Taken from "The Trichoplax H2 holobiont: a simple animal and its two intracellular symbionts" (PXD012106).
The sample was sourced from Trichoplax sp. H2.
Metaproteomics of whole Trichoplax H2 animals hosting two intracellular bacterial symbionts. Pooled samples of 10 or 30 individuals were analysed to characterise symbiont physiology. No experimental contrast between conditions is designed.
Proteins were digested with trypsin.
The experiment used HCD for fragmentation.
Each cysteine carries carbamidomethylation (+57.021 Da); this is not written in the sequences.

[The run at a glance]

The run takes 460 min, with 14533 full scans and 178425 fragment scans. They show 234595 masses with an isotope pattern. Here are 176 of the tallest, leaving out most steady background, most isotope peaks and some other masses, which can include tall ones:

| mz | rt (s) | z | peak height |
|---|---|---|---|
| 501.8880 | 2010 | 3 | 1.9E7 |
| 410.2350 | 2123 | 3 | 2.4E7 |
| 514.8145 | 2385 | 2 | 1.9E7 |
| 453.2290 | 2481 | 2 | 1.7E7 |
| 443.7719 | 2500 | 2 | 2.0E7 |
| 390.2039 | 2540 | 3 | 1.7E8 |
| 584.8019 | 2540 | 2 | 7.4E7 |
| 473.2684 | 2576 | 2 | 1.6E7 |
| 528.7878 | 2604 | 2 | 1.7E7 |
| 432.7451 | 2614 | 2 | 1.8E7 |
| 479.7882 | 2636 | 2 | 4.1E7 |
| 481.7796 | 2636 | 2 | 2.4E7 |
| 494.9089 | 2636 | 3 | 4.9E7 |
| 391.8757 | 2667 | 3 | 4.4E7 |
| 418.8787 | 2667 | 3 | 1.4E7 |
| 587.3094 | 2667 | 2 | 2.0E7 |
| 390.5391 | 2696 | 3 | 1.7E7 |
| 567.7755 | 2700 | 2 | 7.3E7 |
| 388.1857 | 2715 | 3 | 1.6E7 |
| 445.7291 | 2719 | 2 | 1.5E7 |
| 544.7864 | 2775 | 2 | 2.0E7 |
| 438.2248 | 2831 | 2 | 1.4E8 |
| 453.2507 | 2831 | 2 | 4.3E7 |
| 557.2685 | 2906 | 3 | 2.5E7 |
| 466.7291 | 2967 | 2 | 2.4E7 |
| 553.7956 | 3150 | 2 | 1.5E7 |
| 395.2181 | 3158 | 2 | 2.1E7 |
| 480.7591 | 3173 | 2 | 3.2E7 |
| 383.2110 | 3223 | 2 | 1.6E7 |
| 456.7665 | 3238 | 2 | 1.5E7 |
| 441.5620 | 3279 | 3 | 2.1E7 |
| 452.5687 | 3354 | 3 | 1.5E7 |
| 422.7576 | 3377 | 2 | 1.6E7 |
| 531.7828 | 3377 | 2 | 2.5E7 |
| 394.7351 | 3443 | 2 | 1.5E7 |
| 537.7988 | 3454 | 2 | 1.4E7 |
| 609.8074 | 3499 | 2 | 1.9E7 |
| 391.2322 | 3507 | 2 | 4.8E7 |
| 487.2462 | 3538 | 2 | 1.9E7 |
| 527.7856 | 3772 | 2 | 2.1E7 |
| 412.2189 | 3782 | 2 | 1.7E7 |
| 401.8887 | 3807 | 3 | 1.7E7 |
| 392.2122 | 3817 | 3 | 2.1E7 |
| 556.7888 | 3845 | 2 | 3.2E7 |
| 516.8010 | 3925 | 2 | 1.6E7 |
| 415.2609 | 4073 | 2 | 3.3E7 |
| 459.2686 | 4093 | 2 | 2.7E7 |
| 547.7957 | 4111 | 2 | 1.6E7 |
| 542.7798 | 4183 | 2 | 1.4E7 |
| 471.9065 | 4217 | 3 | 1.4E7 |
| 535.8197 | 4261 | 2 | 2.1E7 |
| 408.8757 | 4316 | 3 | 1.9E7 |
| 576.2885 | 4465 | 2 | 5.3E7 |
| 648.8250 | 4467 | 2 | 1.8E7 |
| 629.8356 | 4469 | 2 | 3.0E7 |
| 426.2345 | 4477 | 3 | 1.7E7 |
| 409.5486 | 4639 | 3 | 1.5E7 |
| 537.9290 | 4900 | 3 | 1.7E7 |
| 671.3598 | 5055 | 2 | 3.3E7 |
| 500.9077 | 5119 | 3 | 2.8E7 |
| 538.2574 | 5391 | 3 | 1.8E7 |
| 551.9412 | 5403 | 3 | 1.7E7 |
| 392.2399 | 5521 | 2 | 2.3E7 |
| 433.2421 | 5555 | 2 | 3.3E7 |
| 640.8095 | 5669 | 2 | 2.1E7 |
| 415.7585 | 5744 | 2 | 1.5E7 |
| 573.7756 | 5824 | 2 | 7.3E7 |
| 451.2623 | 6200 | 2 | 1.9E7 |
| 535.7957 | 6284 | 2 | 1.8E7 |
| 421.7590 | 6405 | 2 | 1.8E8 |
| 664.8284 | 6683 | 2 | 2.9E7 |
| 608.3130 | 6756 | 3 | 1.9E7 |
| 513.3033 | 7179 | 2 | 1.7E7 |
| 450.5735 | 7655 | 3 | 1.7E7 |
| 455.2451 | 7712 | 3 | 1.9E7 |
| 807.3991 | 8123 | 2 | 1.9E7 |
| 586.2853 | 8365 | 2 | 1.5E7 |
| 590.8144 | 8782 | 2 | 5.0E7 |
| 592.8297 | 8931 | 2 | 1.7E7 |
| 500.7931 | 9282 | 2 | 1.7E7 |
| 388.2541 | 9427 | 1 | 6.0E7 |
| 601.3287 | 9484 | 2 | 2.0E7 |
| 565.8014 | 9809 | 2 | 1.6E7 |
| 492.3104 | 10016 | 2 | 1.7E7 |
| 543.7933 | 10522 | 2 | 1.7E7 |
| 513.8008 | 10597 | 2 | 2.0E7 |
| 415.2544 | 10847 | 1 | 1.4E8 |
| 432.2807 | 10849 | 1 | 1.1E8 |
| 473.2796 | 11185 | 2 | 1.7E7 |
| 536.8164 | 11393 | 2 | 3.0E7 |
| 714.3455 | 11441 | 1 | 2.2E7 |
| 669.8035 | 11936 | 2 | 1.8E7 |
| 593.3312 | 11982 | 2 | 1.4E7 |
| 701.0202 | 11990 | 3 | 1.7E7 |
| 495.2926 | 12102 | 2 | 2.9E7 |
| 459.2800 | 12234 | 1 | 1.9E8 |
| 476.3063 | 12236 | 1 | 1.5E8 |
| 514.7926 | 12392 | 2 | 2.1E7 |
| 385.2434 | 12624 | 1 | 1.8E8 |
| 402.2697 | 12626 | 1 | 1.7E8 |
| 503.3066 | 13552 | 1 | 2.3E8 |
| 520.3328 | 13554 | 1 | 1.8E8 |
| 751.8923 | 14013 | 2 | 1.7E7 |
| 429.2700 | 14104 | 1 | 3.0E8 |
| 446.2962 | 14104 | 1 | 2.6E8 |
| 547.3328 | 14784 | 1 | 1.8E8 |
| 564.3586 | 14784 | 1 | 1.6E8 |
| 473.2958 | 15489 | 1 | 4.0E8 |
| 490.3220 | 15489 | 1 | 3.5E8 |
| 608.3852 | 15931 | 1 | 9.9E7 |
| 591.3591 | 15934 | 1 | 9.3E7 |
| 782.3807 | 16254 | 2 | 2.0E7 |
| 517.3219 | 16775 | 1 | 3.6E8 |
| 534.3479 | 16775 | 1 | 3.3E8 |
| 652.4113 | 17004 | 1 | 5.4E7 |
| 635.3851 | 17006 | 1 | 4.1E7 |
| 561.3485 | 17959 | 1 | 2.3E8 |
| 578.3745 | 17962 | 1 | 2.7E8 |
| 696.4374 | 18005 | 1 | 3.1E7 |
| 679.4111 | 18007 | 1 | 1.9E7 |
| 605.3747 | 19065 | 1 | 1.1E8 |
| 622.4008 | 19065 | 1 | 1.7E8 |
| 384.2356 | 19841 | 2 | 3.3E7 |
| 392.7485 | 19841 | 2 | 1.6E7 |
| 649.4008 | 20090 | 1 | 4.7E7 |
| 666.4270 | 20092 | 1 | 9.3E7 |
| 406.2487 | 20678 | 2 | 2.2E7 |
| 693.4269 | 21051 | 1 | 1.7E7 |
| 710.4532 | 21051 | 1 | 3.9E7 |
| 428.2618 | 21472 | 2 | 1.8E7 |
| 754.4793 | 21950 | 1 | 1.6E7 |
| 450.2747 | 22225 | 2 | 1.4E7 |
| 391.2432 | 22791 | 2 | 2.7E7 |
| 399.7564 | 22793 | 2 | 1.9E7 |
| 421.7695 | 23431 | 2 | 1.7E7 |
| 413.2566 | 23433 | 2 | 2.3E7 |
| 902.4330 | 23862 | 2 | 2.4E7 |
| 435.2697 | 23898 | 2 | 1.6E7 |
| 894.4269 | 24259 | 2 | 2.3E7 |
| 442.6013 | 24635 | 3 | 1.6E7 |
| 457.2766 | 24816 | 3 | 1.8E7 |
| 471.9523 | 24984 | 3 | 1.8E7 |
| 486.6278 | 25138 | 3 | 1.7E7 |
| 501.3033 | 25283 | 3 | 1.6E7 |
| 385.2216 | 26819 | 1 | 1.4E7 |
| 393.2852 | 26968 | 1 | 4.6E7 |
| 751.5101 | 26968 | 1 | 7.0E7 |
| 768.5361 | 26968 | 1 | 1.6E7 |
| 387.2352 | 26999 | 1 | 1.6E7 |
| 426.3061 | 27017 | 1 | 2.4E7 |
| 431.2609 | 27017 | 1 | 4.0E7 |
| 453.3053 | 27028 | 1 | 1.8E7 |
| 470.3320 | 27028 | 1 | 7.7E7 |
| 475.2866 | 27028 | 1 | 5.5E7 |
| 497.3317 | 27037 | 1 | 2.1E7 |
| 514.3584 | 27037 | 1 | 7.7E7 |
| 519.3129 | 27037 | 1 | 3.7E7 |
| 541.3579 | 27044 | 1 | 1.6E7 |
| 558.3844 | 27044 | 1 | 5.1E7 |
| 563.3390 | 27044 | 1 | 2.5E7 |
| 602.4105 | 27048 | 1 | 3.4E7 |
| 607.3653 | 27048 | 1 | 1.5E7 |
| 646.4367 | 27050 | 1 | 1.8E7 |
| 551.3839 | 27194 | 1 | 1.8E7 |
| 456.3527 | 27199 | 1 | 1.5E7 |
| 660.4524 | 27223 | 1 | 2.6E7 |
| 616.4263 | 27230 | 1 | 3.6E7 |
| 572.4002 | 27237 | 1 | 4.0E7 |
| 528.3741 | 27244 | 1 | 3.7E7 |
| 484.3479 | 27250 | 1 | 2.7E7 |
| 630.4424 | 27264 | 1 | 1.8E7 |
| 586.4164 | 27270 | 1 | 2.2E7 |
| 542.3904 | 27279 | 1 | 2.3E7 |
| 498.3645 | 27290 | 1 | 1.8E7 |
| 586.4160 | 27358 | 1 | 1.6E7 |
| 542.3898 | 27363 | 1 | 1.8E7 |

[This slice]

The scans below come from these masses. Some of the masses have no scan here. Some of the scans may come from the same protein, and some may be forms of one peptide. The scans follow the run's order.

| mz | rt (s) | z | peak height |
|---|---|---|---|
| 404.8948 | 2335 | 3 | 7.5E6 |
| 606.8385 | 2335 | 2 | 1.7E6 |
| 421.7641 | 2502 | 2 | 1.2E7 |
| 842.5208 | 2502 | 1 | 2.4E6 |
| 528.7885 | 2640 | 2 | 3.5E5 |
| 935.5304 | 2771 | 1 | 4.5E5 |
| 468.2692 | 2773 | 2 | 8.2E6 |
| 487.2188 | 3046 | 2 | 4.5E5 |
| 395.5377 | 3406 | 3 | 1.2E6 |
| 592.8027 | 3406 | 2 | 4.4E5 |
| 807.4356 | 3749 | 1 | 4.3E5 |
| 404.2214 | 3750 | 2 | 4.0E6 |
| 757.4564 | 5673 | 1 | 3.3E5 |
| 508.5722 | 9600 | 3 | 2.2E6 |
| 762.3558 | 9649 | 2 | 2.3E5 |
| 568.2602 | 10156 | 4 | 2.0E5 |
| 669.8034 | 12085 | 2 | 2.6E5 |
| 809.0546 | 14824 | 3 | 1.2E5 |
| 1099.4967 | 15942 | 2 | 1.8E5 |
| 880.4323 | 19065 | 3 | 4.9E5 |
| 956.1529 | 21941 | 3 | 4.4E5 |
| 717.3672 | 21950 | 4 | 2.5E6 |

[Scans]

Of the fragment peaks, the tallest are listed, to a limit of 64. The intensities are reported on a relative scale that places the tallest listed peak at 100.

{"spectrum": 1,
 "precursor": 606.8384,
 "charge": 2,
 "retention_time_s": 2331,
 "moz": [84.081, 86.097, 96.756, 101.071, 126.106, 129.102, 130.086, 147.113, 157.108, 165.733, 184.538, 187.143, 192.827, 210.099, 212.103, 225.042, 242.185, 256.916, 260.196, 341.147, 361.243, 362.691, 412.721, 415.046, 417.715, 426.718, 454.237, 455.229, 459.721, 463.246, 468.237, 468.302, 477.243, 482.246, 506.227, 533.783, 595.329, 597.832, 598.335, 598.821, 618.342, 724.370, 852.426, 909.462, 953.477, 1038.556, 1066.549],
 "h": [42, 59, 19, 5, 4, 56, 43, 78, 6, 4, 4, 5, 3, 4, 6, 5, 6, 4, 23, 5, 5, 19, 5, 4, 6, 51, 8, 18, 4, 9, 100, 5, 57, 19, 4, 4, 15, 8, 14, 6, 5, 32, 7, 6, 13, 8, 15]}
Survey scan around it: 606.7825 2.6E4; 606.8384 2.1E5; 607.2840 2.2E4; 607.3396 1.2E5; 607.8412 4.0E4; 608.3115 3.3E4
Proposed sequence: RTSHIEQTIK
Estimated probability: 0.99
Protein: Cytosolic fatty-acid binding proteins domain-containing protein (TRIADDRAFT_64165, B3S4H2, Trichoplax adhaerens)
Peak labels:
* 147.11 = y_1
* 260.20 = y_2
* 361.24 = y_3
* 618.34 = y_5
* 482.25 = b_4
* 595.33 = b_5
* 724.37 = b_6
* 362.69 = b_6++
* 852.43 = b_7
* 426.72 = b_7++
* 953.48 = b_8
* 477.24 = b_8++
* 1066.55 = b_9
* 533.78 = b_9++
* 129.10 = y_1-H2O
* 130.09 = y_1-NH3
* 242.19 = y_2-H2O
* 1038.56 = y_9-H2O
* 417.72 = b_7-H2O++
* 468.24 = b_8-H2O++
* 597.83 = precursor-H2O++
* 84.08 = K-NH3 immonium
* 86.10 = L/I immonium
* 101.07 = Q immonium

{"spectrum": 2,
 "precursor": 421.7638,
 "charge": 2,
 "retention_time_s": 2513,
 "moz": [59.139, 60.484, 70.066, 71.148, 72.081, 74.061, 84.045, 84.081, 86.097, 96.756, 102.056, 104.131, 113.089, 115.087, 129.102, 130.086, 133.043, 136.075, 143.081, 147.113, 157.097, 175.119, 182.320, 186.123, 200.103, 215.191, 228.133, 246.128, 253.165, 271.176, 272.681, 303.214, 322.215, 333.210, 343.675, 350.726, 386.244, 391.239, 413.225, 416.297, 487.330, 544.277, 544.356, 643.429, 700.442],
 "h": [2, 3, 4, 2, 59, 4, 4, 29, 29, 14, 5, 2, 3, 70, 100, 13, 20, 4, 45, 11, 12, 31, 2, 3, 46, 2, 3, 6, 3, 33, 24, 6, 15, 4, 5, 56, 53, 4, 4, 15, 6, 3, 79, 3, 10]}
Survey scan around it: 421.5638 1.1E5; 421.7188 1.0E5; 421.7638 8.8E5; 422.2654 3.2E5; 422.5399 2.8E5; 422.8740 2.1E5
Proposed sequence: AAGVGAIKR
Estimated probability: 0.99
Protein: Cytosolic fatty-acid binding proteins domain-containing protein (TRIADDRAFT_64165, B3S4H2, Trichoplax adhaerens)
Peak labels:
* 175.12 = y_1
* 303.21 = y_2
* 416.30 = y_3
* 487.33 = y_4
* 544.36 = y_5
* 272.68 = y_5++
* 643.43 = y_6
* 322.22 = y_6++
* 700.44 = y_7
* 350.73 = y_7++
* 386.24 = y_8++
* 143.08 = b_2
* 200.10 = b_3
* 115.09 = a_2
* 129.10 = int. GV-CO
* 157.10 = int. GV
* 228.13 = int. AGV
* 72.08 = V immonium
* 84.08 = K-NH3 immonium
* 86.10 = L/I immonium

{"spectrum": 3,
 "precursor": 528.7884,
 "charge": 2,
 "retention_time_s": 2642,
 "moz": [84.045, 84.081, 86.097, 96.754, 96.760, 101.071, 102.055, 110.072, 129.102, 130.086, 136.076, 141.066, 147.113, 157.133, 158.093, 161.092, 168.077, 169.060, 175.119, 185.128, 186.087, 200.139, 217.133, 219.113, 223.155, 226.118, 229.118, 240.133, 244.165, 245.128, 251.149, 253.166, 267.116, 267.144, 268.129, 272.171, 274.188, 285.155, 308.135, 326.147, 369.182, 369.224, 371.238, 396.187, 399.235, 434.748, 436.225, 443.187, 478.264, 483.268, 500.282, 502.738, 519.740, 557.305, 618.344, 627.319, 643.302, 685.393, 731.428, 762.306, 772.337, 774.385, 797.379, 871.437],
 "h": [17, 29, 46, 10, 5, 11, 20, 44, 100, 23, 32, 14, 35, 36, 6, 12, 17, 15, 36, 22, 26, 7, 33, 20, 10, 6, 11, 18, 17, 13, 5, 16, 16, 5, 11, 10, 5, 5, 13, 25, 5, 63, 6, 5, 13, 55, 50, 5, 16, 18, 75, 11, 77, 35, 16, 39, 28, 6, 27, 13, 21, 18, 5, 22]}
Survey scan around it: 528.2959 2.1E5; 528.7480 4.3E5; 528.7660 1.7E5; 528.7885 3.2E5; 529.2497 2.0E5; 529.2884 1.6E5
Against scan 1, the neutral mass is about 156.10 Da lighter. Recurring here: scan 1's y_1 and y_5. Moved by the same mass: that scan's b_4 to 326.15 (b_3 here), b_8 to 797.38 (b_7 here).
Proposed sequence: TSHIEQTIK
Estimated probability: 0.99
Protein: Cytosolic fatty-acid binding proteins domain-containing protein (TRIADDRAFT_64165, B3S4H2, Trichoplax adhaerens)
Peak labels:
* 147.11 = y_1
* 618.34 = y_5
* 731.43 = y_6
* 434.75 = y_7++
* 478.26 = y_8++
* 326.15 = b_3
* 797.38 = b_7
* 129.10 = y_1-H2O
* 130.09 = y_1-NH3
* 308.14 = b_3-H2O
* 161.09 = a_2
* 84.05 = E-H2O immonium
* 84.08 = K-NH3 immonium
* 86.10 = L/I immonium
* 101.07 = Q immonium
* 102.06 = E immonium
* 110.07 = H immonium
Likely co-fragmented peptide: QGVECNPPR (2+, m/z 528.75): y_1 175.12, b_2 186.09, y_2 272.17, b_3 285.16, y_3 369.22, y_4 483.27, y_5 643.30, y_6 772.34

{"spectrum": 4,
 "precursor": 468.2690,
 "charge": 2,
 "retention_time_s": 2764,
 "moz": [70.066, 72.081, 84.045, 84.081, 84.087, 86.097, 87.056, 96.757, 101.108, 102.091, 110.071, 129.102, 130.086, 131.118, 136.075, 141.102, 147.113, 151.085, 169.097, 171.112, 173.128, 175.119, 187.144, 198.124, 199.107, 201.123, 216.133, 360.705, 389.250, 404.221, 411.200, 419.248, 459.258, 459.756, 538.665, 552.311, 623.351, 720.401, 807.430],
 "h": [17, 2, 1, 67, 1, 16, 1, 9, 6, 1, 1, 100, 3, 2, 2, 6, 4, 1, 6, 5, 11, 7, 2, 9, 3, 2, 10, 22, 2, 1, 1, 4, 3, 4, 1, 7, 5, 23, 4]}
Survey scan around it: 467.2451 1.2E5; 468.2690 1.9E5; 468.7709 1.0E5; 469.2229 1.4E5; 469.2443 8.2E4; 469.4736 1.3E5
Proposed sequence: KSPAYTIR
Estimated probability: 0.99
Protein: Cytosolic fatty-acid binding proteins domain-containing protein (TRIADDRAFT_64165, B3S4H2, Trichoplax adhaerens)
Peak labels:
* 175.12 = y_1
* 389.25 = y_3
* 552.31 = y_4
* 623.35 = y_5
* 720.40 = y_6
* 360.71 = y_6++
* 807.43 = y_7
* 404.22 = y_7++
* 216.13 = b_2
* 198.12 = b_2-H2O
* 199.11 = b_2-NH3
* 101.11 = a_1
* 459.26 = precursor-H2O++
* 459.76 = precursor-NH3++
* 70.07 = P immonium
* 84.08 = K-NH3 immonium
* 86.10 = L/I immonium
* 136.08 = Y immonium

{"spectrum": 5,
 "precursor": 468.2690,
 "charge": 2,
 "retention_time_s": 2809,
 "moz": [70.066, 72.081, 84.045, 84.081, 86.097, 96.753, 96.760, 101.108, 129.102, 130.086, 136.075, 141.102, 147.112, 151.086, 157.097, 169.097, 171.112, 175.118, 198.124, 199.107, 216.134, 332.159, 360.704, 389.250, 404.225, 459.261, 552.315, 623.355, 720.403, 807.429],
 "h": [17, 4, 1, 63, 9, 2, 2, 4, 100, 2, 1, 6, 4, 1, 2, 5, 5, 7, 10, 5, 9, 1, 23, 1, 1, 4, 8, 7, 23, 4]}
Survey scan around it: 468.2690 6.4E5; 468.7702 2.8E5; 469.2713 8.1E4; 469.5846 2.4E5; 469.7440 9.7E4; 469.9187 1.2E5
Same precursor as scan 4. Shared peaks include scan 4's y_1, y_3, y_4, y_5, y_6, y_6++, y_7 and y_7++.
Proposed sequence: KSPAYTIR
Estimated probability: 0.99
Protein: Cytosolic fatty-acid binding proteins domain-containing protein (TRIADDRAFT_64165, B3S4H2, Trichoplax adhaerens)
Peak labels:
* 175.12 = y_1
* 389.25 = y_3
* 552.32 = y_4
* 623.36 = y_5
* 720.40 = y_6
* 360.70 = y_6++
* 807.43 = y_7
* 404.23 = y_7++
* 216.13 = b_2
* 198.12 = b_2-H2O
* 199.11 = b_2-NH3
* 101.11 = a_1
* 459.26 = precursor-H2O++
* 141.10 = int. PA-CO
* 169.10 = int. PA
* 332.16 = int. PAY
* 70.07 = P immonium
* 84.08 = K-NH3 immonium
* 86.10 = L/I immonium
* 136.08 = Y immonium

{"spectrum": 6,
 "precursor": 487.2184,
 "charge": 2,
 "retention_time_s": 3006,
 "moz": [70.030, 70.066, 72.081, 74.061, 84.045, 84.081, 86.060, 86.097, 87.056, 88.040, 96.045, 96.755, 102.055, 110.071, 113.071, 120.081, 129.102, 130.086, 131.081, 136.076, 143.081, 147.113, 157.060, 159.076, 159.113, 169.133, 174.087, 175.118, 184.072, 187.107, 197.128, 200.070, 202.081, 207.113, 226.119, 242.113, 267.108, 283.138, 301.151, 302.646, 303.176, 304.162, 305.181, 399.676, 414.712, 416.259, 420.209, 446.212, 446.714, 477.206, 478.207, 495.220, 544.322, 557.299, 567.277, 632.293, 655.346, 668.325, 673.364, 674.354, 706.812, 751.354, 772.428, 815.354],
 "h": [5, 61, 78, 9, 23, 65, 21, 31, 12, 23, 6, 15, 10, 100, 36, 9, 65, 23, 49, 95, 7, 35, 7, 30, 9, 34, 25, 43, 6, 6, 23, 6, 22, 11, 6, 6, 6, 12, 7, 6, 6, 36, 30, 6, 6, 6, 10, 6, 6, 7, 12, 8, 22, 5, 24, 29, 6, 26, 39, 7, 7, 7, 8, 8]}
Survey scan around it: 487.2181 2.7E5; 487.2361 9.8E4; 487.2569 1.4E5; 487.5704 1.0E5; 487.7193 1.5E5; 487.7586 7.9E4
Proposed sequence: GTM[Oxidation]TFDGTK
Estimated probability: 0.99
Protein: Cytosolic fatty-acid binding proteins domain-containing protein (TRIADDRAFT_64165, B3S4H2, Trichoplax adhaerens)
Peak labels:
* 147.11 = y_1
* 305.18 = y_3
* 420.21 = y_4
* 567.28 = y_5
* 668.33 = y_6
* 815.35 = y_7
* 159.08 = b_2
* 129.10 = y_1-H2O
* 130.09 = y_1-NH3
* 242.11 = b_3-CH4SO
* 131.08 = a_2
* 74.06 = T immonium
* 84.08 = K-NH3 immonium
* 88.04 = D immonium
* 120.08 = F immonium

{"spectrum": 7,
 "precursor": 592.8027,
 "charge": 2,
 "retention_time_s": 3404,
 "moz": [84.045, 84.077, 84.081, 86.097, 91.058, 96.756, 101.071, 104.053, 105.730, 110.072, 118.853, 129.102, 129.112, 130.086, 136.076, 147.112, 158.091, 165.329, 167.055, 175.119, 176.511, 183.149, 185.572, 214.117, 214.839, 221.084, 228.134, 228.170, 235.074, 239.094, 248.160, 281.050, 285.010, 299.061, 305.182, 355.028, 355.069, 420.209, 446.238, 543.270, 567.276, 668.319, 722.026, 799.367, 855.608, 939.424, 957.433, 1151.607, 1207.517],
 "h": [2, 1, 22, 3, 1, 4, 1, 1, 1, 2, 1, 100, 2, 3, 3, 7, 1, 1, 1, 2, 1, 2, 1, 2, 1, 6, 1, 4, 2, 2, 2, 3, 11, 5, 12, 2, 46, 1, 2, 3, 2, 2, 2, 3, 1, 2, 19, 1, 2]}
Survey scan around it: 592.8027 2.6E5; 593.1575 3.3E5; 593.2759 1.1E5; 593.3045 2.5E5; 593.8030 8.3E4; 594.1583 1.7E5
Against scan 6, this peptide measures about 211.17 Da heavier. Recurring here: scan 6's y_1, y_3, y_4, y_5 and y_6.
Proposed sequence: VKGTMTFDGTK
Estimated probability: 0.99
Protein: Cytosolic fatty-acid binding proteins domain-containing protein (TRIADDRAFT_64165, B3S4H2, Trichoplax adhaerens)
Peak labels:
* 147.11 = y_1
* 248.16 = y_2
* 305.18 = y_3
* 420.21 = y_4
* 567.28 = y_5
* 668.32 = y_6
* 799.37 = y_7
* 957.43 = y_9
* 543.27 = y_10++
* 228.17 = b_2
* 129.10 = y_1-H2O
* 130.09 = y_1-NH3
* 939.42 = y_9-H2O
* 84.08 = K-NH3 immonium
* 104.05 = M immonium

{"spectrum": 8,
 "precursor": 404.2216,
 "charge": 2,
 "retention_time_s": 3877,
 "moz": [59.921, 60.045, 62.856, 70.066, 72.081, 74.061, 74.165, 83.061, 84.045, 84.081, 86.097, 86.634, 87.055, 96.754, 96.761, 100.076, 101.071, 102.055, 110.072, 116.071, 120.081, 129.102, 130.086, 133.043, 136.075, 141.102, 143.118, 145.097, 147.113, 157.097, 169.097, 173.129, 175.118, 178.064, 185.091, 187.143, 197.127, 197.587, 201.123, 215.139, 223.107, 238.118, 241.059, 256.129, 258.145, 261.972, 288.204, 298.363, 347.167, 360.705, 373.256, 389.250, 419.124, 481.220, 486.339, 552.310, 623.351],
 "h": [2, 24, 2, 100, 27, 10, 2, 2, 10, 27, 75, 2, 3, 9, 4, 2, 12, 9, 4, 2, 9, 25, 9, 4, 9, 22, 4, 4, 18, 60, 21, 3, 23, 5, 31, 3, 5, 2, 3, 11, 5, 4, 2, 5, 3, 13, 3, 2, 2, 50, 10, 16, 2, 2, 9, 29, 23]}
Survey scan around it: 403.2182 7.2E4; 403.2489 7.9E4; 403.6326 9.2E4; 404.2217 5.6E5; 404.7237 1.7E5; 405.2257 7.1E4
Compared with scan 4, the neutral mass is about 128.09 Da lighter. Recurring here: that scan's y_1, y_3, y_4, y_5 and y_6++.
Proposed sequence: SPAYTIR
Estimated probability: 0.99
Protein: Cytosolic fatty-acid binding proteins domain-containing protein (TRIADDRAFT_64165, B3S4H2, Trichoplax adhaerens)
Peak labels:
* 175.12 = y_1
* 288.20 = y_2
* 389.25 = y_3
* 552.31 = y_4
* 623.35 = y_5
* 360.71 = y_6++
* 185.09 = b_2
* 256.13 = b_3
* 238.12 = b_3-H2O
* 60.05 = a_1
* 157.10 = a_2
* 141.10 = int. PA-CO
* 169.10 = int. PA
* 187.14 = int. TI-CO
* 197.13 = int. TI-H2O
* 215.14 = int. TI
* 70.07 = P immonium
* 74.06 = T immonium
* 86.10 = L/I immonium
* 136.08 = Y immonium

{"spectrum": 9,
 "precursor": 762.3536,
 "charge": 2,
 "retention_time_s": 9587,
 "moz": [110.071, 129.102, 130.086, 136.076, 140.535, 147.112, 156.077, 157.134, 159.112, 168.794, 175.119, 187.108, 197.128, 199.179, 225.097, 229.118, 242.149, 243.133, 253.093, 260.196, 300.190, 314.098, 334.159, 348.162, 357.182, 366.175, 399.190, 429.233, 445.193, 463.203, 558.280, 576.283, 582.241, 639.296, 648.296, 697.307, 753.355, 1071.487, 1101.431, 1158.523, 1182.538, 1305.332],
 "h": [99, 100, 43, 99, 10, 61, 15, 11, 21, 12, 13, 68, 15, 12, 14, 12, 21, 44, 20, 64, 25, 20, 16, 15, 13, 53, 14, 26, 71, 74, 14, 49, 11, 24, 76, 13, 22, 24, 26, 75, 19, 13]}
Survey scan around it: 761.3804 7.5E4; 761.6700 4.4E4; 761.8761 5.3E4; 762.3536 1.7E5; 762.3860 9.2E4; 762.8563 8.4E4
Proposed sequence: LDHSENFEEYLK
Estimated probability: 0.99
Protein: Cytosolic fatty-acid binding proteins domain-containing protein (TRIADDRAFT_64165, B3S4H2, Trichoplax adhaerens)
Peak labels:
* 147.11 = y_1
* 260.20 = y_2
* 1071.49 = y_8
* 1158.52 = y_9
* 648.30 = y_10++
* 229.12 = b_2
* 366.18 = b_3
* 582.24 = b_5
* 1101.43 = b_9
* 129.10 = y_1-H2O
* 130.09 = y_1-NH3
* 639.30 = y_10-H2O++
* 697.31 = y_11-NH3++
* 348.16 = b_3-H2O
* 753.36 = precursor-H2O++
* 225.10 = int. HS
* 253.09 = int. DH
* 110.07 = H immonium
* 136.08 = Y immonium

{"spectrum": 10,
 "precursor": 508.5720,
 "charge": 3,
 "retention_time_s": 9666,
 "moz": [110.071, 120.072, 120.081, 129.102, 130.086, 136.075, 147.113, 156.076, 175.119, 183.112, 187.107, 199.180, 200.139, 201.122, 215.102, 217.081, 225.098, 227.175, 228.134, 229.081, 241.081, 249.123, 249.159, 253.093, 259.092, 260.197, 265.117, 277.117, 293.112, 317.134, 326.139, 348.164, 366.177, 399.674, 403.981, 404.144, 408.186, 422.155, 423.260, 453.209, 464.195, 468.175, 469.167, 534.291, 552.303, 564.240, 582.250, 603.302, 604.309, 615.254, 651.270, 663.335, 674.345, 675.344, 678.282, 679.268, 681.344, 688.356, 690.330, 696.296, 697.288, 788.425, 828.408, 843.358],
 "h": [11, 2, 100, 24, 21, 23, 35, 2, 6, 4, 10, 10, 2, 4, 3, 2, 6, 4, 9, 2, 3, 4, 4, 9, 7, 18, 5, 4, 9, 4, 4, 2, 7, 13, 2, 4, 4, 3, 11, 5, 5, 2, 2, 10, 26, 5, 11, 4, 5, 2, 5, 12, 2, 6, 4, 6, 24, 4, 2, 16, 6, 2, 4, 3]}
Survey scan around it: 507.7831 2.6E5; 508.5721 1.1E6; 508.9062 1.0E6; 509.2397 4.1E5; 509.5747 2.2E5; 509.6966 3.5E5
Same neutral mass as scan 9, at another charge. The peaks in common include that scan's b_3, b_5, y_1 and y_2.
Proposed sequence: LDHSENFEEYLK
Estimated probability: 0.99
Protein: Cytosolic fatty-acid binding proteins domain-containing protein (TRIADDRAFT_64165, B3S4H2, Trichoplax adhaerens)
Peak labels:
* 147.11 = y_1
* 260.20 = y_2
* 423.26 = y_3
* 552.30 = y_4
* 681.34 = y_5
* 828.41 = y_6
* 366.18 = b_3
* 453.21 = b_4
* 582.25 = b_5
* 696.30 = b_6
* 843.36 = b_7
* 129.10 = y_1-H2O
* 130.09 = y_1-NH3
* 534.29 = y_4-H2O
* 663.34 = y_5-H2O
* 348.16 = b_3-H2O
* 564.24 = b_5-H2O
* 678.28 = b_6-H2O
* 679.27 = b_6-NH3
* 201.12 = a_2
* 217.08 = int. SE
* 225.10 = int. HS
* 241.08 = int. EE-H2O
* 249.12 = int. FE-CO
* 253.09 = int. DH
* 259.09 = int. EE
* 265.12 = int. EY-CO
* 277.12 = int. FE
* 293.11 = int. EY
* 404.14 = int. EEY-H2O
* 422.16 = int. EEY
* 469.17 = int. DHSE
* 110.07 = H immonium
* 120.08 = F immonium
* 136.08 = Y immonium

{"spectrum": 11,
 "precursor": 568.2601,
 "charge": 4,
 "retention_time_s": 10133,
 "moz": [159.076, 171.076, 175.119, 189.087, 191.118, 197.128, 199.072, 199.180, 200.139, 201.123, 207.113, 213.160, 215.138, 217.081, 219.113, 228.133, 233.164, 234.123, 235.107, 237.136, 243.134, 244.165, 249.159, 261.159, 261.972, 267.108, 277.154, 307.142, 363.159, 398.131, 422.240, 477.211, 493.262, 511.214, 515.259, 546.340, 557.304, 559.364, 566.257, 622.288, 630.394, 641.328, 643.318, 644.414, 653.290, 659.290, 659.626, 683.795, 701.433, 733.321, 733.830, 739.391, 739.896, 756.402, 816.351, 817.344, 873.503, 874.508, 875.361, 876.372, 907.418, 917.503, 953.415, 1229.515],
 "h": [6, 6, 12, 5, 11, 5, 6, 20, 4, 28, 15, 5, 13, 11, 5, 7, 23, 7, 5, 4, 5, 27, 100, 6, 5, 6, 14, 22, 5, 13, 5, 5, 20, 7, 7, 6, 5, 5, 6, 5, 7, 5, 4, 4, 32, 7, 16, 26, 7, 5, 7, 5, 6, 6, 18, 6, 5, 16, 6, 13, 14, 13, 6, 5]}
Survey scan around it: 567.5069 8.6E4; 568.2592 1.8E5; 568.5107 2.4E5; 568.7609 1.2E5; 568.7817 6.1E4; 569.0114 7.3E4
Proposed sequence: YIEGDNLVHEFHYSGTTCK
Estimated probability: 0.99
Protein: Cytosolic fatty-acid binding proteins domain-containing protein (TRIADDRAFT_64165, B3S4H2, Trichoplax adhaerens)
Peak labels:
* 307.14 = y_2
* 566.26 = y_5
* 653.29 = y_6
* 816.35 = y_7
* 953.42 = y_8
* 477.21 = y_8++
* 1229.52 = y_10
* 683.80 = y_11++
* 733.32 = y_12++
* 622.29 = y_16+++
* 277.15 = b_2
* 249.16 = a_2

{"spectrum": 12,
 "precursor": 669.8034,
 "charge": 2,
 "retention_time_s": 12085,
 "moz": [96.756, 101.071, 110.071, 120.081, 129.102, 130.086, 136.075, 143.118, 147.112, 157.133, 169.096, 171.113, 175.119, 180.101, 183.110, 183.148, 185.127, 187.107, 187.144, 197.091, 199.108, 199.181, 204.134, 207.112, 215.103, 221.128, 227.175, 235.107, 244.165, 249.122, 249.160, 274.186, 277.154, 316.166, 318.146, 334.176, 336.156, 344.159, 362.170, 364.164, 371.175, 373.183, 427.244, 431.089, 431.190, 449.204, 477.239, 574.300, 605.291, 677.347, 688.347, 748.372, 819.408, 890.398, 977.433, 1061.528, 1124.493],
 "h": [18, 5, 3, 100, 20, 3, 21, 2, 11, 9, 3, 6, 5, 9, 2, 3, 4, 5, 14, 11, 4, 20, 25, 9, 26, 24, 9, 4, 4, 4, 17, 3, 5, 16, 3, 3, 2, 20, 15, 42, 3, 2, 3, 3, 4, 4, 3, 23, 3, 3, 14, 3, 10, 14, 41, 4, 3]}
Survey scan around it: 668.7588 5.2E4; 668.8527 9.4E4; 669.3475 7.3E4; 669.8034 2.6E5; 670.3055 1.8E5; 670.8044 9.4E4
Proposed sequence: [Acetyl]-ATFSSDNPICGK
Estimated probability: 0.99
Protein: Cytosolic fatty-acid binding proteins domain-containing protein (TRIADDRAFT_64165, B3S4H2, Trichoplax adhaerens)
Peak labels:
* 147.11 = y_1
* 204.13 = y_2
* 364.16 = y_3
* 477.24 = y_4
* 574.30 = y_5
* 688.35 = y_6
* 890.40 = y_8
* 977.43 = y_9
* 1124.49 = y_10
* 215.10 = b_2
* 362.17 = b_3
* 449.20 = b_4
* 129.10 = y_1-H2O
* 130.09 = y_1-NH3
* 197.09 = b_2-H2O
* 344.16 = b_3-H2O
* 431.19 = b_4-H2O
* 187.11 = a_2
* 334.18 = a_3
* 207.11 = int. FS-CO
* 221.13 = int. TF-CO
* 235.11 = int. FS
* 249.12 = int. TF
* 318.15 = int. TFS-H2O
* 336.16 = int. TFS
* 371.18 = int. PIC
* 120.08 = F immonium

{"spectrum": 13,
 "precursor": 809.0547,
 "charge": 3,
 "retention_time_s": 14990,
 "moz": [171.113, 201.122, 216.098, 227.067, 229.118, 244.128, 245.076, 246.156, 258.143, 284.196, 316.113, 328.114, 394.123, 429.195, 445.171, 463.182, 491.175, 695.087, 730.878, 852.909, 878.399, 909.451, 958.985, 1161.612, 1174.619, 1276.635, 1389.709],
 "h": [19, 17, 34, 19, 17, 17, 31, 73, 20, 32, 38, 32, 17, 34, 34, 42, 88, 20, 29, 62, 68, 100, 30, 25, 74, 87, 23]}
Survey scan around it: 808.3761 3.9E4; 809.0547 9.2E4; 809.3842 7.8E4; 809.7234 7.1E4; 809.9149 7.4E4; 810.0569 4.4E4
Proposed sequence: EDTYVIDEAIDEETLEGEKVK
Estimated probability: 0.90
Protein: Cytosolic fatty-acid binding proteins domain-containing protein (TRIADDRAFT_64165, B3S4H2, Trichoplax adhaerens)
Peak labels:
* 1161.61 = y_10
* 1276.64 = y_11
* 1389.71 = y_12
* 730.88 = y_13++
* 852.91 = y_15++
* 909.45 = y_16++
* 958.99 = y_17++
* 245.08 = b_2
* 227.07 = b_2-H2O
* 328.11 = b_3-H2O
* 491.18 = b_4-H2O
* 201.12 = int. ID-CO
* 229.12 = int. ID
* 258.14 = int. EK
* 316.11 = int. DEA
* 429.20 = int. IDEA

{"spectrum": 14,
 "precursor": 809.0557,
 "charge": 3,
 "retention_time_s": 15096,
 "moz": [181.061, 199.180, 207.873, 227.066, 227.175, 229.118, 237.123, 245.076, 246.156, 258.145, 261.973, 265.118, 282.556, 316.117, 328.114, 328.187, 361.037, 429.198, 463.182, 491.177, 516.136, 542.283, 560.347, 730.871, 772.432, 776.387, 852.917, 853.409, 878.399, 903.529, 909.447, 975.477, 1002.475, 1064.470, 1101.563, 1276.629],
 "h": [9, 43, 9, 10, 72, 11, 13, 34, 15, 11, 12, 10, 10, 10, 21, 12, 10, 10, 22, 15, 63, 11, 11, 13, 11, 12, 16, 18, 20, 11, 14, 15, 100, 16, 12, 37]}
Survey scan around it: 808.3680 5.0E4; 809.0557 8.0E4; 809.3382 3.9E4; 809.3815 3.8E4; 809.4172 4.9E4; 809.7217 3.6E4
Same precursor as scan 13, but 2 min later. The peaks in common include scan 13's b_2, y_11, y_13++, y_15++ and y_16++.
Proposed sequence: EDTYVIDEAIDEETLEGEKVK
Estimated probability: 0.90
Protein: Cytosolic fatty-acid binding proteins domain-containing protein (TRIADDRAFT_64165, B3S4H2, Trichoplax adhaerens)
Peak labels:
* 560.35 = y_5
* 903.53 = y_8
* 1276.63 = y_11
* 730.87 = y_13++
* 852.92 = y_15++
* 909.45 = y_16++
* 245.08 = b_2
* 227.07 = b_2-H2O
* 328.11 = b_3-H2O
* 491.18 = b_4-H2O
* 316.12 = int. DEA
* 328.19 = int. VID
* 429.20 = int. IDEA

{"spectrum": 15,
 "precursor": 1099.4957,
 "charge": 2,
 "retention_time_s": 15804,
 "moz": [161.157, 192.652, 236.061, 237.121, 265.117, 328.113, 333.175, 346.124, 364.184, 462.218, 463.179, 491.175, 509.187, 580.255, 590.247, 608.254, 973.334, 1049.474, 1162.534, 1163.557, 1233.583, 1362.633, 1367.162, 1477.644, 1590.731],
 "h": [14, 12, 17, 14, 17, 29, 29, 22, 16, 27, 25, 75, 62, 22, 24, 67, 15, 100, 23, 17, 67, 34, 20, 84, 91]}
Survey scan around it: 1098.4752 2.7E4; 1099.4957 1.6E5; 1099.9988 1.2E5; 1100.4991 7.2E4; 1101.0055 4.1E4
Proposed sequence: EDTYVIDEAIDEETLEGEK
Estimated probability: 0.99
Protein: Cytosolic fatty-acid binding proteins domain-containing protein (TRIADDRAFT_64165, B3S4H2, Trichoplax adhaerens)
Peak labels:
* 333.18 = y_3
* 462.22 = y_4
* 1049.47 = y_9
* 1162.53 = y_10
* 1233.58 = y_11
* 1362.63 = y_12
* 1477.64 = y_13
* 1590.73 = y_14
* 346.12 = b_3
* 509.19 = b_4
* 608.25 = b_5
* 328.11 = b_3-H2O
* 491.18 = b_4-H2O
* 590.25 = b_5-H2O
* 580.26 = a_5
* 237.12 = int. TY-CO
* 265.12 = int. TY
* 364.18 = int. TYV

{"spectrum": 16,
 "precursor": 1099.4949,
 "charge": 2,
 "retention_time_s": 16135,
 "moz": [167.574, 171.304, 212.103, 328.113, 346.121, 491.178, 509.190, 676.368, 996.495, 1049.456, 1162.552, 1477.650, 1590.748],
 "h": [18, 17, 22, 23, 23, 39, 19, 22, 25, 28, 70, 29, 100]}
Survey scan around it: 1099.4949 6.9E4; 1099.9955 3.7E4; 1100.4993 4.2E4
The same precursor as scan 15, but 6 min later. The peaks in common include that scan's b_3, b_4, y_9, y_10, y_13 and y_14.
Proposed sequence: EDTYVIDEAIDEETLEGEK
Estimated probability: 0.90
Protein: Cytosolic fatty-acid binding proteins domain-containing protein (TRIADDRAFT_64165, B3S4H2, Trichoplax adhaerens)
Peak labels:
* 1049.46 = y_9
* 1162.55 = y_10
* 1477.65 = y_13
* 1590.75 = y_14
* 346.12 = b_3
* 509.19 = b_4
* 328.11 = b_3-H2O
* 491.18 = b_4-H2O

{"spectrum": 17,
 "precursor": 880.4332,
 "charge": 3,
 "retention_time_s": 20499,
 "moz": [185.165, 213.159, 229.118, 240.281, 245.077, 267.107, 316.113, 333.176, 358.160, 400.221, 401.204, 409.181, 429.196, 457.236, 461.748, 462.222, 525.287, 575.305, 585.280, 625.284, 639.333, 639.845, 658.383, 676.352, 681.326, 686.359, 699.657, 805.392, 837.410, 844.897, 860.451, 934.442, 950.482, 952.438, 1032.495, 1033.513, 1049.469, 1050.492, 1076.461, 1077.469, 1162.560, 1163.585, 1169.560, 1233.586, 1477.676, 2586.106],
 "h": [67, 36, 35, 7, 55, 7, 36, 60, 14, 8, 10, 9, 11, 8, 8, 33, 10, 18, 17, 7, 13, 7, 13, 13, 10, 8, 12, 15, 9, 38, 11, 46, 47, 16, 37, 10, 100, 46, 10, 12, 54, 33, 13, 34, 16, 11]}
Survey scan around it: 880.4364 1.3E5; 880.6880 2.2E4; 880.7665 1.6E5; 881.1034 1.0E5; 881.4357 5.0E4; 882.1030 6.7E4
Against scan 15, this peptide measures about 441.30 Da heavier. Shared peaks include that scan's y_3, y_4, y_9, y_10, y_11 and y_13. Shifted by that mass: scan 15's b_4 to 950.48 (b_8 here).
Proposed sequence: VLTKEDTYVIDEAIDEETLEGEK
Estimated probability: 0.99
Protein: Cytosolic fatty-acid binding proteins domain-containing protein (TRIADDRAFT_64165, B3S4H2, Trichoplax adhaerens)
Peak labels:
* 333.18 = y_3
* 462.22 = y_4
* 575.31 = y_5
* 676.35 = y_6
* 805.39 = y_7
* 934.44 = y_8
* 1049.47 = y_9
* 1162.56 = y_10
* 1233.59 = y_11
* 1477.68 = y_13
* 213.16 = b_2
* 686.36 = b_6
* 950.48 = b_8
* 525.29 = b_9++
* 639.33 = b_11++
* 185.17 = a_2
* 658.38 = a_6
* 229.12 = int. ID
* 245.08 = int. ED
* 316.11 = int. DEA
* 358.16 = int. IDE
* 401.20 = int. TLEG
* 429.20 = int. IDEA

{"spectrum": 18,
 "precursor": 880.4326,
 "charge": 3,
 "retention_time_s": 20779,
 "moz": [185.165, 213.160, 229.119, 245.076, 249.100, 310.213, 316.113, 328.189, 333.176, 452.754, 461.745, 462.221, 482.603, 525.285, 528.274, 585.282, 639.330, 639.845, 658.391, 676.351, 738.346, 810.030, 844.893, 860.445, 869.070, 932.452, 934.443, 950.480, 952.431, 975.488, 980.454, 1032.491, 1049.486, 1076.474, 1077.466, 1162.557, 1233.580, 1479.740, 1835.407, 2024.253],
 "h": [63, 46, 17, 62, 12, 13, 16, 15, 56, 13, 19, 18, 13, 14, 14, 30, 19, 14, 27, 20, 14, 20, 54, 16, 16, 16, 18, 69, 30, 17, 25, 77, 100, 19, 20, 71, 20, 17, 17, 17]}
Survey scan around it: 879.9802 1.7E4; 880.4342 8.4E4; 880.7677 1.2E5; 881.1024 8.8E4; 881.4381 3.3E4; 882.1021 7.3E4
Same precursor as scan 17, but 5 min later. Recurring here: scan 17's b_9++, b_11++, y_3, y_4, y_6, y_8, y_10 and y_11.
Proposed sequence: VLTKEDTYVIDEAIDEETLEGEK
Estimated probability: 0.90
Protein: Cytosolic fatty-acid binding proteins domain-containing protein (TRIADDRAFT_64165, B3S4H2, Trichoplax adhaerens)
Peak labels:
* 333.18 = y_3
* 462.22 = y_4
* 676.35 = y_6
* 934.44 = y_8
* 1162.56 = y_10
* 1233.58 = y_11
* 213.16 = b_2
* 950.48 = b_8
* 525.29 = b_9++
* 639.33 = b_11++
* 185.17 = a_2
* 316.11 = int. DEA
* 328.19 = int. VID

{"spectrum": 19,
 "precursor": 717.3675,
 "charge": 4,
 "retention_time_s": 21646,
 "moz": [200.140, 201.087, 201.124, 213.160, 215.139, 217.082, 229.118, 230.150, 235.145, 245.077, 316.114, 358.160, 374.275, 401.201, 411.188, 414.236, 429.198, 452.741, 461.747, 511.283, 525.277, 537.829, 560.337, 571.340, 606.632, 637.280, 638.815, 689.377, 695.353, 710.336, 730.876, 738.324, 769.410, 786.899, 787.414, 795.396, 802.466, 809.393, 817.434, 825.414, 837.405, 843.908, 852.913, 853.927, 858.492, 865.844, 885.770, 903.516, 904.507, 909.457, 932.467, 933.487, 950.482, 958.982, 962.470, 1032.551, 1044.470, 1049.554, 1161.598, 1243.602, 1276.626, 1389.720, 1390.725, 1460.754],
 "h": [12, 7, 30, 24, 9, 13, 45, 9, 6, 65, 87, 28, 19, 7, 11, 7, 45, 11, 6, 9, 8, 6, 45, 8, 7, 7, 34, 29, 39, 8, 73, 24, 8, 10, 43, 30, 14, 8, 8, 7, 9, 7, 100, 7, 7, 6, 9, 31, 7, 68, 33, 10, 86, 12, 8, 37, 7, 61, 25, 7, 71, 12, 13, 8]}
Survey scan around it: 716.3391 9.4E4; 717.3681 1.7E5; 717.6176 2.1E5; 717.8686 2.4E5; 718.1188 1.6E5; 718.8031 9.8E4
Compared with scan 17, the neutral mass is about 227.16 Da heavier. Shared peaks include that scan's b_2, b_8 and b_9++. Moved by the same mass: that scan's y_3 to 560.34 (y_5 here), y_4 to 689.38 (y_6 here), y_5 to 802.47 (y_7 here), y_6 to 903.52 (y_8 here), y_7 to 1032.55 (y_9 here).
Proposed sequence: VLTKEDTYVIDEAIDEETLEGEKVK
Estimated probability: 0.99
Protein: Cytosolic fatty-acid binding proteins domain-containing protein (TRIADDRAFT_64165, B3S4H2, Trichoplax adhaerens)
Peak labels:
* 374.28 = y_3
* 560.34 = y_5
* 689.38 = y_6
* 802.47 = y_7
* 903.52 = y_8
* 1032.55 = y_9
* 1161.60 = y_10
* 1276.63 = y_11
* 638.82 = y_11++
* 1389.72 = y_12
* 695.35 = y_12++
* 1460.75 = y_13
* 730.88 = y_13++
* 795.40 = y_14++
* 852.91 = y_15++
* 909.46 = y_16++
* 606.63 = y_16+++
* 958.98 = y_17++
* 213.16 = b_2
* 571.34 = b_5
* 787.41 = b_7
* 950.48 = b_8
* 1049.55 = b_9
* 525.28 = b_9++
* 843.91 = y_15-H2O++
* 769.41 = b_7-H2O
* 932.47 = b_8-H2O
* 786.90 = b_14-H2O++
* 201.09 = int. EA
* 201.12 = int. ID-CO
* 215.14 = int. LT
* 217.08 = int. DT
* 229.12 = int. ID
* 230.15 = int. TK
* 245.08 = int. ED
* 316.11 = int. DEA
* 358.16 = int. IDE
* 401.20 = int. TLEG
* 414.24 = int. GEKV
* 429.20 = int. IDEA
* 1390.73 = y_12 isotope

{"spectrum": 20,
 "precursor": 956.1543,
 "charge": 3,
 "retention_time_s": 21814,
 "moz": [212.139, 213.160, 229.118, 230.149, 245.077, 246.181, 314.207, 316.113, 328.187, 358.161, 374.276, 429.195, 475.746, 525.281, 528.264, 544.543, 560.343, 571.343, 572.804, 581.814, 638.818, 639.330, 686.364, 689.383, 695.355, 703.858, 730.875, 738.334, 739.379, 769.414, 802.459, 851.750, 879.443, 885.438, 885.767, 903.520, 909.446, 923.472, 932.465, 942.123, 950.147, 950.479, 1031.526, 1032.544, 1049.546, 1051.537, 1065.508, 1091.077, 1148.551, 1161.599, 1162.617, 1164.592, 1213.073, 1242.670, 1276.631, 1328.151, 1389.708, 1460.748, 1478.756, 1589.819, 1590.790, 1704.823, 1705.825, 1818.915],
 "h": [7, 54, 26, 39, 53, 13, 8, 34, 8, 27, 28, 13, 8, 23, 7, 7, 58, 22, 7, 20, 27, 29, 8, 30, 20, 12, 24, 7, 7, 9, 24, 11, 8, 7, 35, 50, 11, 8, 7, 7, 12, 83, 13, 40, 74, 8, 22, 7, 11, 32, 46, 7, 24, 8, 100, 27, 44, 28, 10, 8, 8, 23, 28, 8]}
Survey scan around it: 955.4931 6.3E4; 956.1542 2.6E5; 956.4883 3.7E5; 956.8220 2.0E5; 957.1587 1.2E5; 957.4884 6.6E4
Same neutral mass as scan 19, at another charge, but 3 min later. Recurring here: scan 19's y_10, y_11, y_11++, y_12, y_12++, y_13, y_13++ and y_16++.
Proposed sequence: VLTKEDTYVIDEAIDEETLEGEKVK
Estimated probability: 0.99
Protein: Cytosolic fatty-acid binding proteins domain-containing protein (TRIADDRAFT_64165, B3S4H2, Trichoplax adhaerens)
Peak labels:
* 246.18 = y_2
* 374.28 = y_3
* 560.34 = y_5
* 689.38 = y_6
* 802.46 = y_7
* 903.52 = y_8
* 1032.54 = y_9
* 1161.60 = y_10
* 1276.63 = y_11
* 638.82 = y_11++
* 1389.71 = y_12
* 695.36 = y_12++
* 1460.75 = y_13
* 730.88 = y_13++
* 1589.82 = y_14
* 1704.82 = y_15
* 909.45 = y_16++
* 1148.55 = y_20++
* 1213.07 = y_21++
* 851.75 = y_22+++
* 885.44 = y_23+++
* 213.16 = b_2
* 314.21 = b_3
* 571.34 = b_5
* 686.36 = b_6
* 950.48 = b_8
* 475.75 = b_8++
* 1049.55 = b_9
* 525.28 = b_9++
* 1162.62 = b_10
* 581.81 = b_10++
* 639.33 = b_11++
* 703.86 = b_12++
* 739.38 = b_13++
* 1705.83 = b_15
* 769.41 = b_7-H2O
* 932.47 = b_8-H2O
* 1031.53 = b_9-H2O
* 950.15 = precursor-H2O+++
* 212.14 = int. TK-H2O
* 229.12 = int. ID
* 230.15 = int. TK
* 245.08 = int. ED
* 316.11 = int. DEA
* 328.19 = int. VID
* 358.16 = int. IDE
* 429.20 = int. IDEA

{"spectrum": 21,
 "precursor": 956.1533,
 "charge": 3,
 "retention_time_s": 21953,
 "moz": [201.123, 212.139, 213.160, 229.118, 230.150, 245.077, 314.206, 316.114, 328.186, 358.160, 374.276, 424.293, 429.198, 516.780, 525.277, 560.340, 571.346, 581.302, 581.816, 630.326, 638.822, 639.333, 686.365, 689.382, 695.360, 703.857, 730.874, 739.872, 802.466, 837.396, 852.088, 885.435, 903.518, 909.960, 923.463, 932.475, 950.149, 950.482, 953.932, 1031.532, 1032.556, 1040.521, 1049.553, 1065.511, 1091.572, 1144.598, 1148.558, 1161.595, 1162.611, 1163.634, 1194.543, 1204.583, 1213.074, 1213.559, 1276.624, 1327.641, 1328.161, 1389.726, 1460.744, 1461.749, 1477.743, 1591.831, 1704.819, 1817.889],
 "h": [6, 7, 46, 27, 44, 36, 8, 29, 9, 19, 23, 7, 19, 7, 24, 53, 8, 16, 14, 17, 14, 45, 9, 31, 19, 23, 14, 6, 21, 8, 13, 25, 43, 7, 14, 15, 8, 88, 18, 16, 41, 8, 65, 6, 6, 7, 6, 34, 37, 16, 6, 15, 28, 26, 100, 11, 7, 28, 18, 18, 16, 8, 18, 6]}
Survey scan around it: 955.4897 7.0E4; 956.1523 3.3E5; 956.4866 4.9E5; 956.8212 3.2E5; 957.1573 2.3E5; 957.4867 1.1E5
The same neutral mass as scan 19, in a different charge state, but 5 min later. Recurring here: that scan's y_9, y_10, y_11, y_11++, y_12, y_12++, y_13 and y_13++.
Proposed sequence: VLTKEDTYVIDEAIDEETLEGEKVK
Estimated probability: 0.99
Protein: Cytosolic fatty-acid binding proteins domain-containing protein (TRIADDRAFT_64165, B3S4H2, Trichoplax adhaerens)
Peak labels:
* 374.28 = y_3
* 560.34 = y_5
* 689.38 = y_6
* 802.47 = y_7
* 903.52 = y_8
* 1032.56 = y_9
* 516.78 = y_9++
* 1161.60 = y_10
* 581.30 = y_10++
* 1276.62 = y_11
* 638.82 = y_11++
* 1389.73 = y_12
* 695.36 = y_12++
* 1460.74 = y_13
* 730.87 = y_13++
* 1704.82 = y_15
* 1817.89 = y_16
* 1040.52 = y_18++
* 1148.56 = y_20++
* 1213.07 = y_21++
* 1327.64 = y_23++
* 885.44 = y_23+++
* 213.16 = b_2
* 314.21 = b_3
* 571.35 = b_5
* 686.37 = b_6
* 950.48 = b_8
* 1049.55 = b_9
* 525.28 = b_9++
* 581.82 = b_10++
* 639.33 = b_11++
* 703.86 = b_12++
* 1477.74 = b_13
* 424.29 = b_4-H2O
* 932.48 = b_8-H2O
* 1031.53 = b_9-H2O
* 630.33 = b_11-H2O++
* 950.15 = precursor-H2O+++
* 201.12 = int. ID-CO
* 212.14 = int. TK-H2O
* 229.12 = int. ID
* 230.15 = int. TK
* 245.08 = int. ED
* 316.11 = int. DEA
* 328.19 = int. VID
* 358.16 = int. IDE
* 429.20 = int. IDEA
* 1461.75 = y_13 isotope

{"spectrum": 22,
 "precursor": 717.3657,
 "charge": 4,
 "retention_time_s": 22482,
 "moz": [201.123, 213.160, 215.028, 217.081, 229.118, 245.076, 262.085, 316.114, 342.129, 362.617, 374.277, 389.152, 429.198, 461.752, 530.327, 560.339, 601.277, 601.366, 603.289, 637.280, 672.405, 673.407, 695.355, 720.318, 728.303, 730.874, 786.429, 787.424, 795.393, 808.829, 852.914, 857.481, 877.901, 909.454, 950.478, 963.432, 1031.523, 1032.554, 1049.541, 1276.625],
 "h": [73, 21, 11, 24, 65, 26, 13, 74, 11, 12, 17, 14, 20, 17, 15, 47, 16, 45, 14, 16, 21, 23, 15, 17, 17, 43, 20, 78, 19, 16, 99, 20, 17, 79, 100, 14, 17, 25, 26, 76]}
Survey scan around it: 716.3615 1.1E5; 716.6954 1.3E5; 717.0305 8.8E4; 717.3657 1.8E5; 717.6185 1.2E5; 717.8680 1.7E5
Same neutral mass as scan 21, at another charge, but 9 min later. Shared peaks include that scan's b_8, b_9, y_3, y_5, y_9, y_11, y_12++ and y_13++.
Proposed sequence: VLTKEDTYVIDEAIDEETLEGEKVK
Estimated probability: 0.99
Protein: Cytosolic fatty-acid binding proteins domain-containing protein (TRIADDRAFT_64165, B3S4H2, Trichoplax adhaerens)
Peak labels:
* 374.28 = y_3
* 560.34 = y_5
* 1032.55 = y_9
* 1276.63 = y_11
* 695.36 = y_12++
* 730.87 = y_13++
* 795.39 = y_14++
* 852.91 = y_15++
* 909.45 = y_16++
* 213.16 = b_2
* 787.42 = b_7
* 950.48 = b_8
* 1049.54 = b_9
* 1031.52 = b_9-H2O
* 217.08 = int. DT
* 245.08 = int. ED
* 316.11 = int. DEA
* 429.20 = int. IDEA
Likely co-fragmented peptide: DLNM[Oxidation]IETEVTGAANAAVNVAK (3+, m/z 716.36): b_2 229.12, y_5 530.33, y_6 601.37, y_7 672.41, y_9 857.48

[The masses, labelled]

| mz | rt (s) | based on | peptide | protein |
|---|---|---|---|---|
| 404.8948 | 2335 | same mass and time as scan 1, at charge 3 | RTSHIEQTIK | Cytosolic fatty-acid binding proteins domain-containing protein (B3S4H2) |
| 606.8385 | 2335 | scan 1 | RTSHIEQTIK | Cytosolic fatty-acid binding proteins domain-containing protein (B3S4H2) |
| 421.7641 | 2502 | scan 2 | AAGVGAIKR | Cytosolic fatty-acid binding proteins domain-containing protein (B3S4H2) |
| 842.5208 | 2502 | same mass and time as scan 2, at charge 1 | AAGVGAIKR | Cytosolic fatty-acid binding proteins domain-containing protein (B3S4H2) |
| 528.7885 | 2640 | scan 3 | TSHIEQTIK | Cytosolic fatty-acid binding proteins domain-containing protein (B3S4H2) |
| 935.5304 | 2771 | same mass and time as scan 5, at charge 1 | KSPAYTIR | Cytosolic fatty-acid binding proteins domain-containing protein (B3S4H2) |
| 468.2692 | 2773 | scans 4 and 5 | KSPAYTIR | Cytosolic fatty-acid binding proteins domain-containing protein (B3S4H2) |
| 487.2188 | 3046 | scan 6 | GTM[Oxidation]TFDGTK | Cytosolic fatty-acid binding proteins domain-containing protein (B3S4H2) |
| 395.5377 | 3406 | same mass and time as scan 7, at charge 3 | VKGTMTFDGTK | Cytosolic fatty-acid binding proteins domain-containing protein (B3S4H2) |
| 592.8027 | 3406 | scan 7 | VKGTMTFDGTK | Cytosolic fatty-acid binding proteins domain-containing protein (B3S4H2) |
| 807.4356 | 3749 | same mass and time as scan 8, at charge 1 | SPAYTIR | Cytosolic fatty-acid binding proteins domain-containing protein (B3S4H2) |
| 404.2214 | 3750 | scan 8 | SPAYTIR | Cytosolic fatty-acid binding proteins domain-containing protein (B3S4H2) |
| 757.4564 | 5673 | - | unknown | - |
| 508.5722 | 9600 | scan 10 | LDHSENFEEYLK | Cytosolic fatty-acid binding proteins domain-containing protein (B3S4H2) |
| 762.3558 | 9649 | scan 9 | LDHSENFEEYLK | Cytosolic fatty-acid binding proteins domain-containing protein (B3S4H2) |
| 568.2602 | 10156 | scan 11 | YIEGDNLVHEFHYSGTTCK | Cytosolic fatty-acid binding proteins domain-containing protein (B3S4H2) |
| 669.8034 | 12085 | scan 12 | [Acetyl]-ATFSSDNPICGK | Cytosolic fatty-acid binding proteins domain-containing protein (B3S4H2) |
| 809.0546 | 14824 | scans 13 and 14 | EDTYVIDEAIDEETLEGEKVK | Cytosolic fatty-acid binding proteins domain-containing protein (B3S4H2) |
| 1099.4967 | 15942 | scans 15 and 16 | EDTYVIDEAIDEETLEGEK | Cytosolic fatty-acid binding proteins domain-containing protein (B3S4H2) |
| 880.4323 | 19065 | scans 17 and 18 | VLTKEDTYVIDEAIDEETLEGEK | Cytosolic fatty-acid binding proteins domain-containing protein (B3S4H2) |
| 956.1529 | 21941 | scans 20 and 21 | VLTKEDTYVIDEAIDEETLEGEKVK | Cytosolic fatty-acid binding proteins domain-containing protein (B3S4H2) |
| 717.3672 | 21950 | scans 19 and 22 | VLTKEDTYVIDEAIDEETLEGEKVK | Cytosolic fatty-acid binding proteins domain-containing protein (B3S4H2) |

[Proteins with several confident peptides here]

- Scans 1, 2, 3, 4, 5, 6, 7, 8, 9, 10, 11, 12, 13, 14, 15, 16, 17, 18, 19, 20, 21 and 22: 14 peptides of Cytosolic fatty-acid binding proteins domain-containing protein (TRIADDRAFT_64165, B3S4H2, Trichoplax adhaerens). These scans cover residues 2-13, 16-36, 41-50, 65-98 and 108-134 of its 141 residues.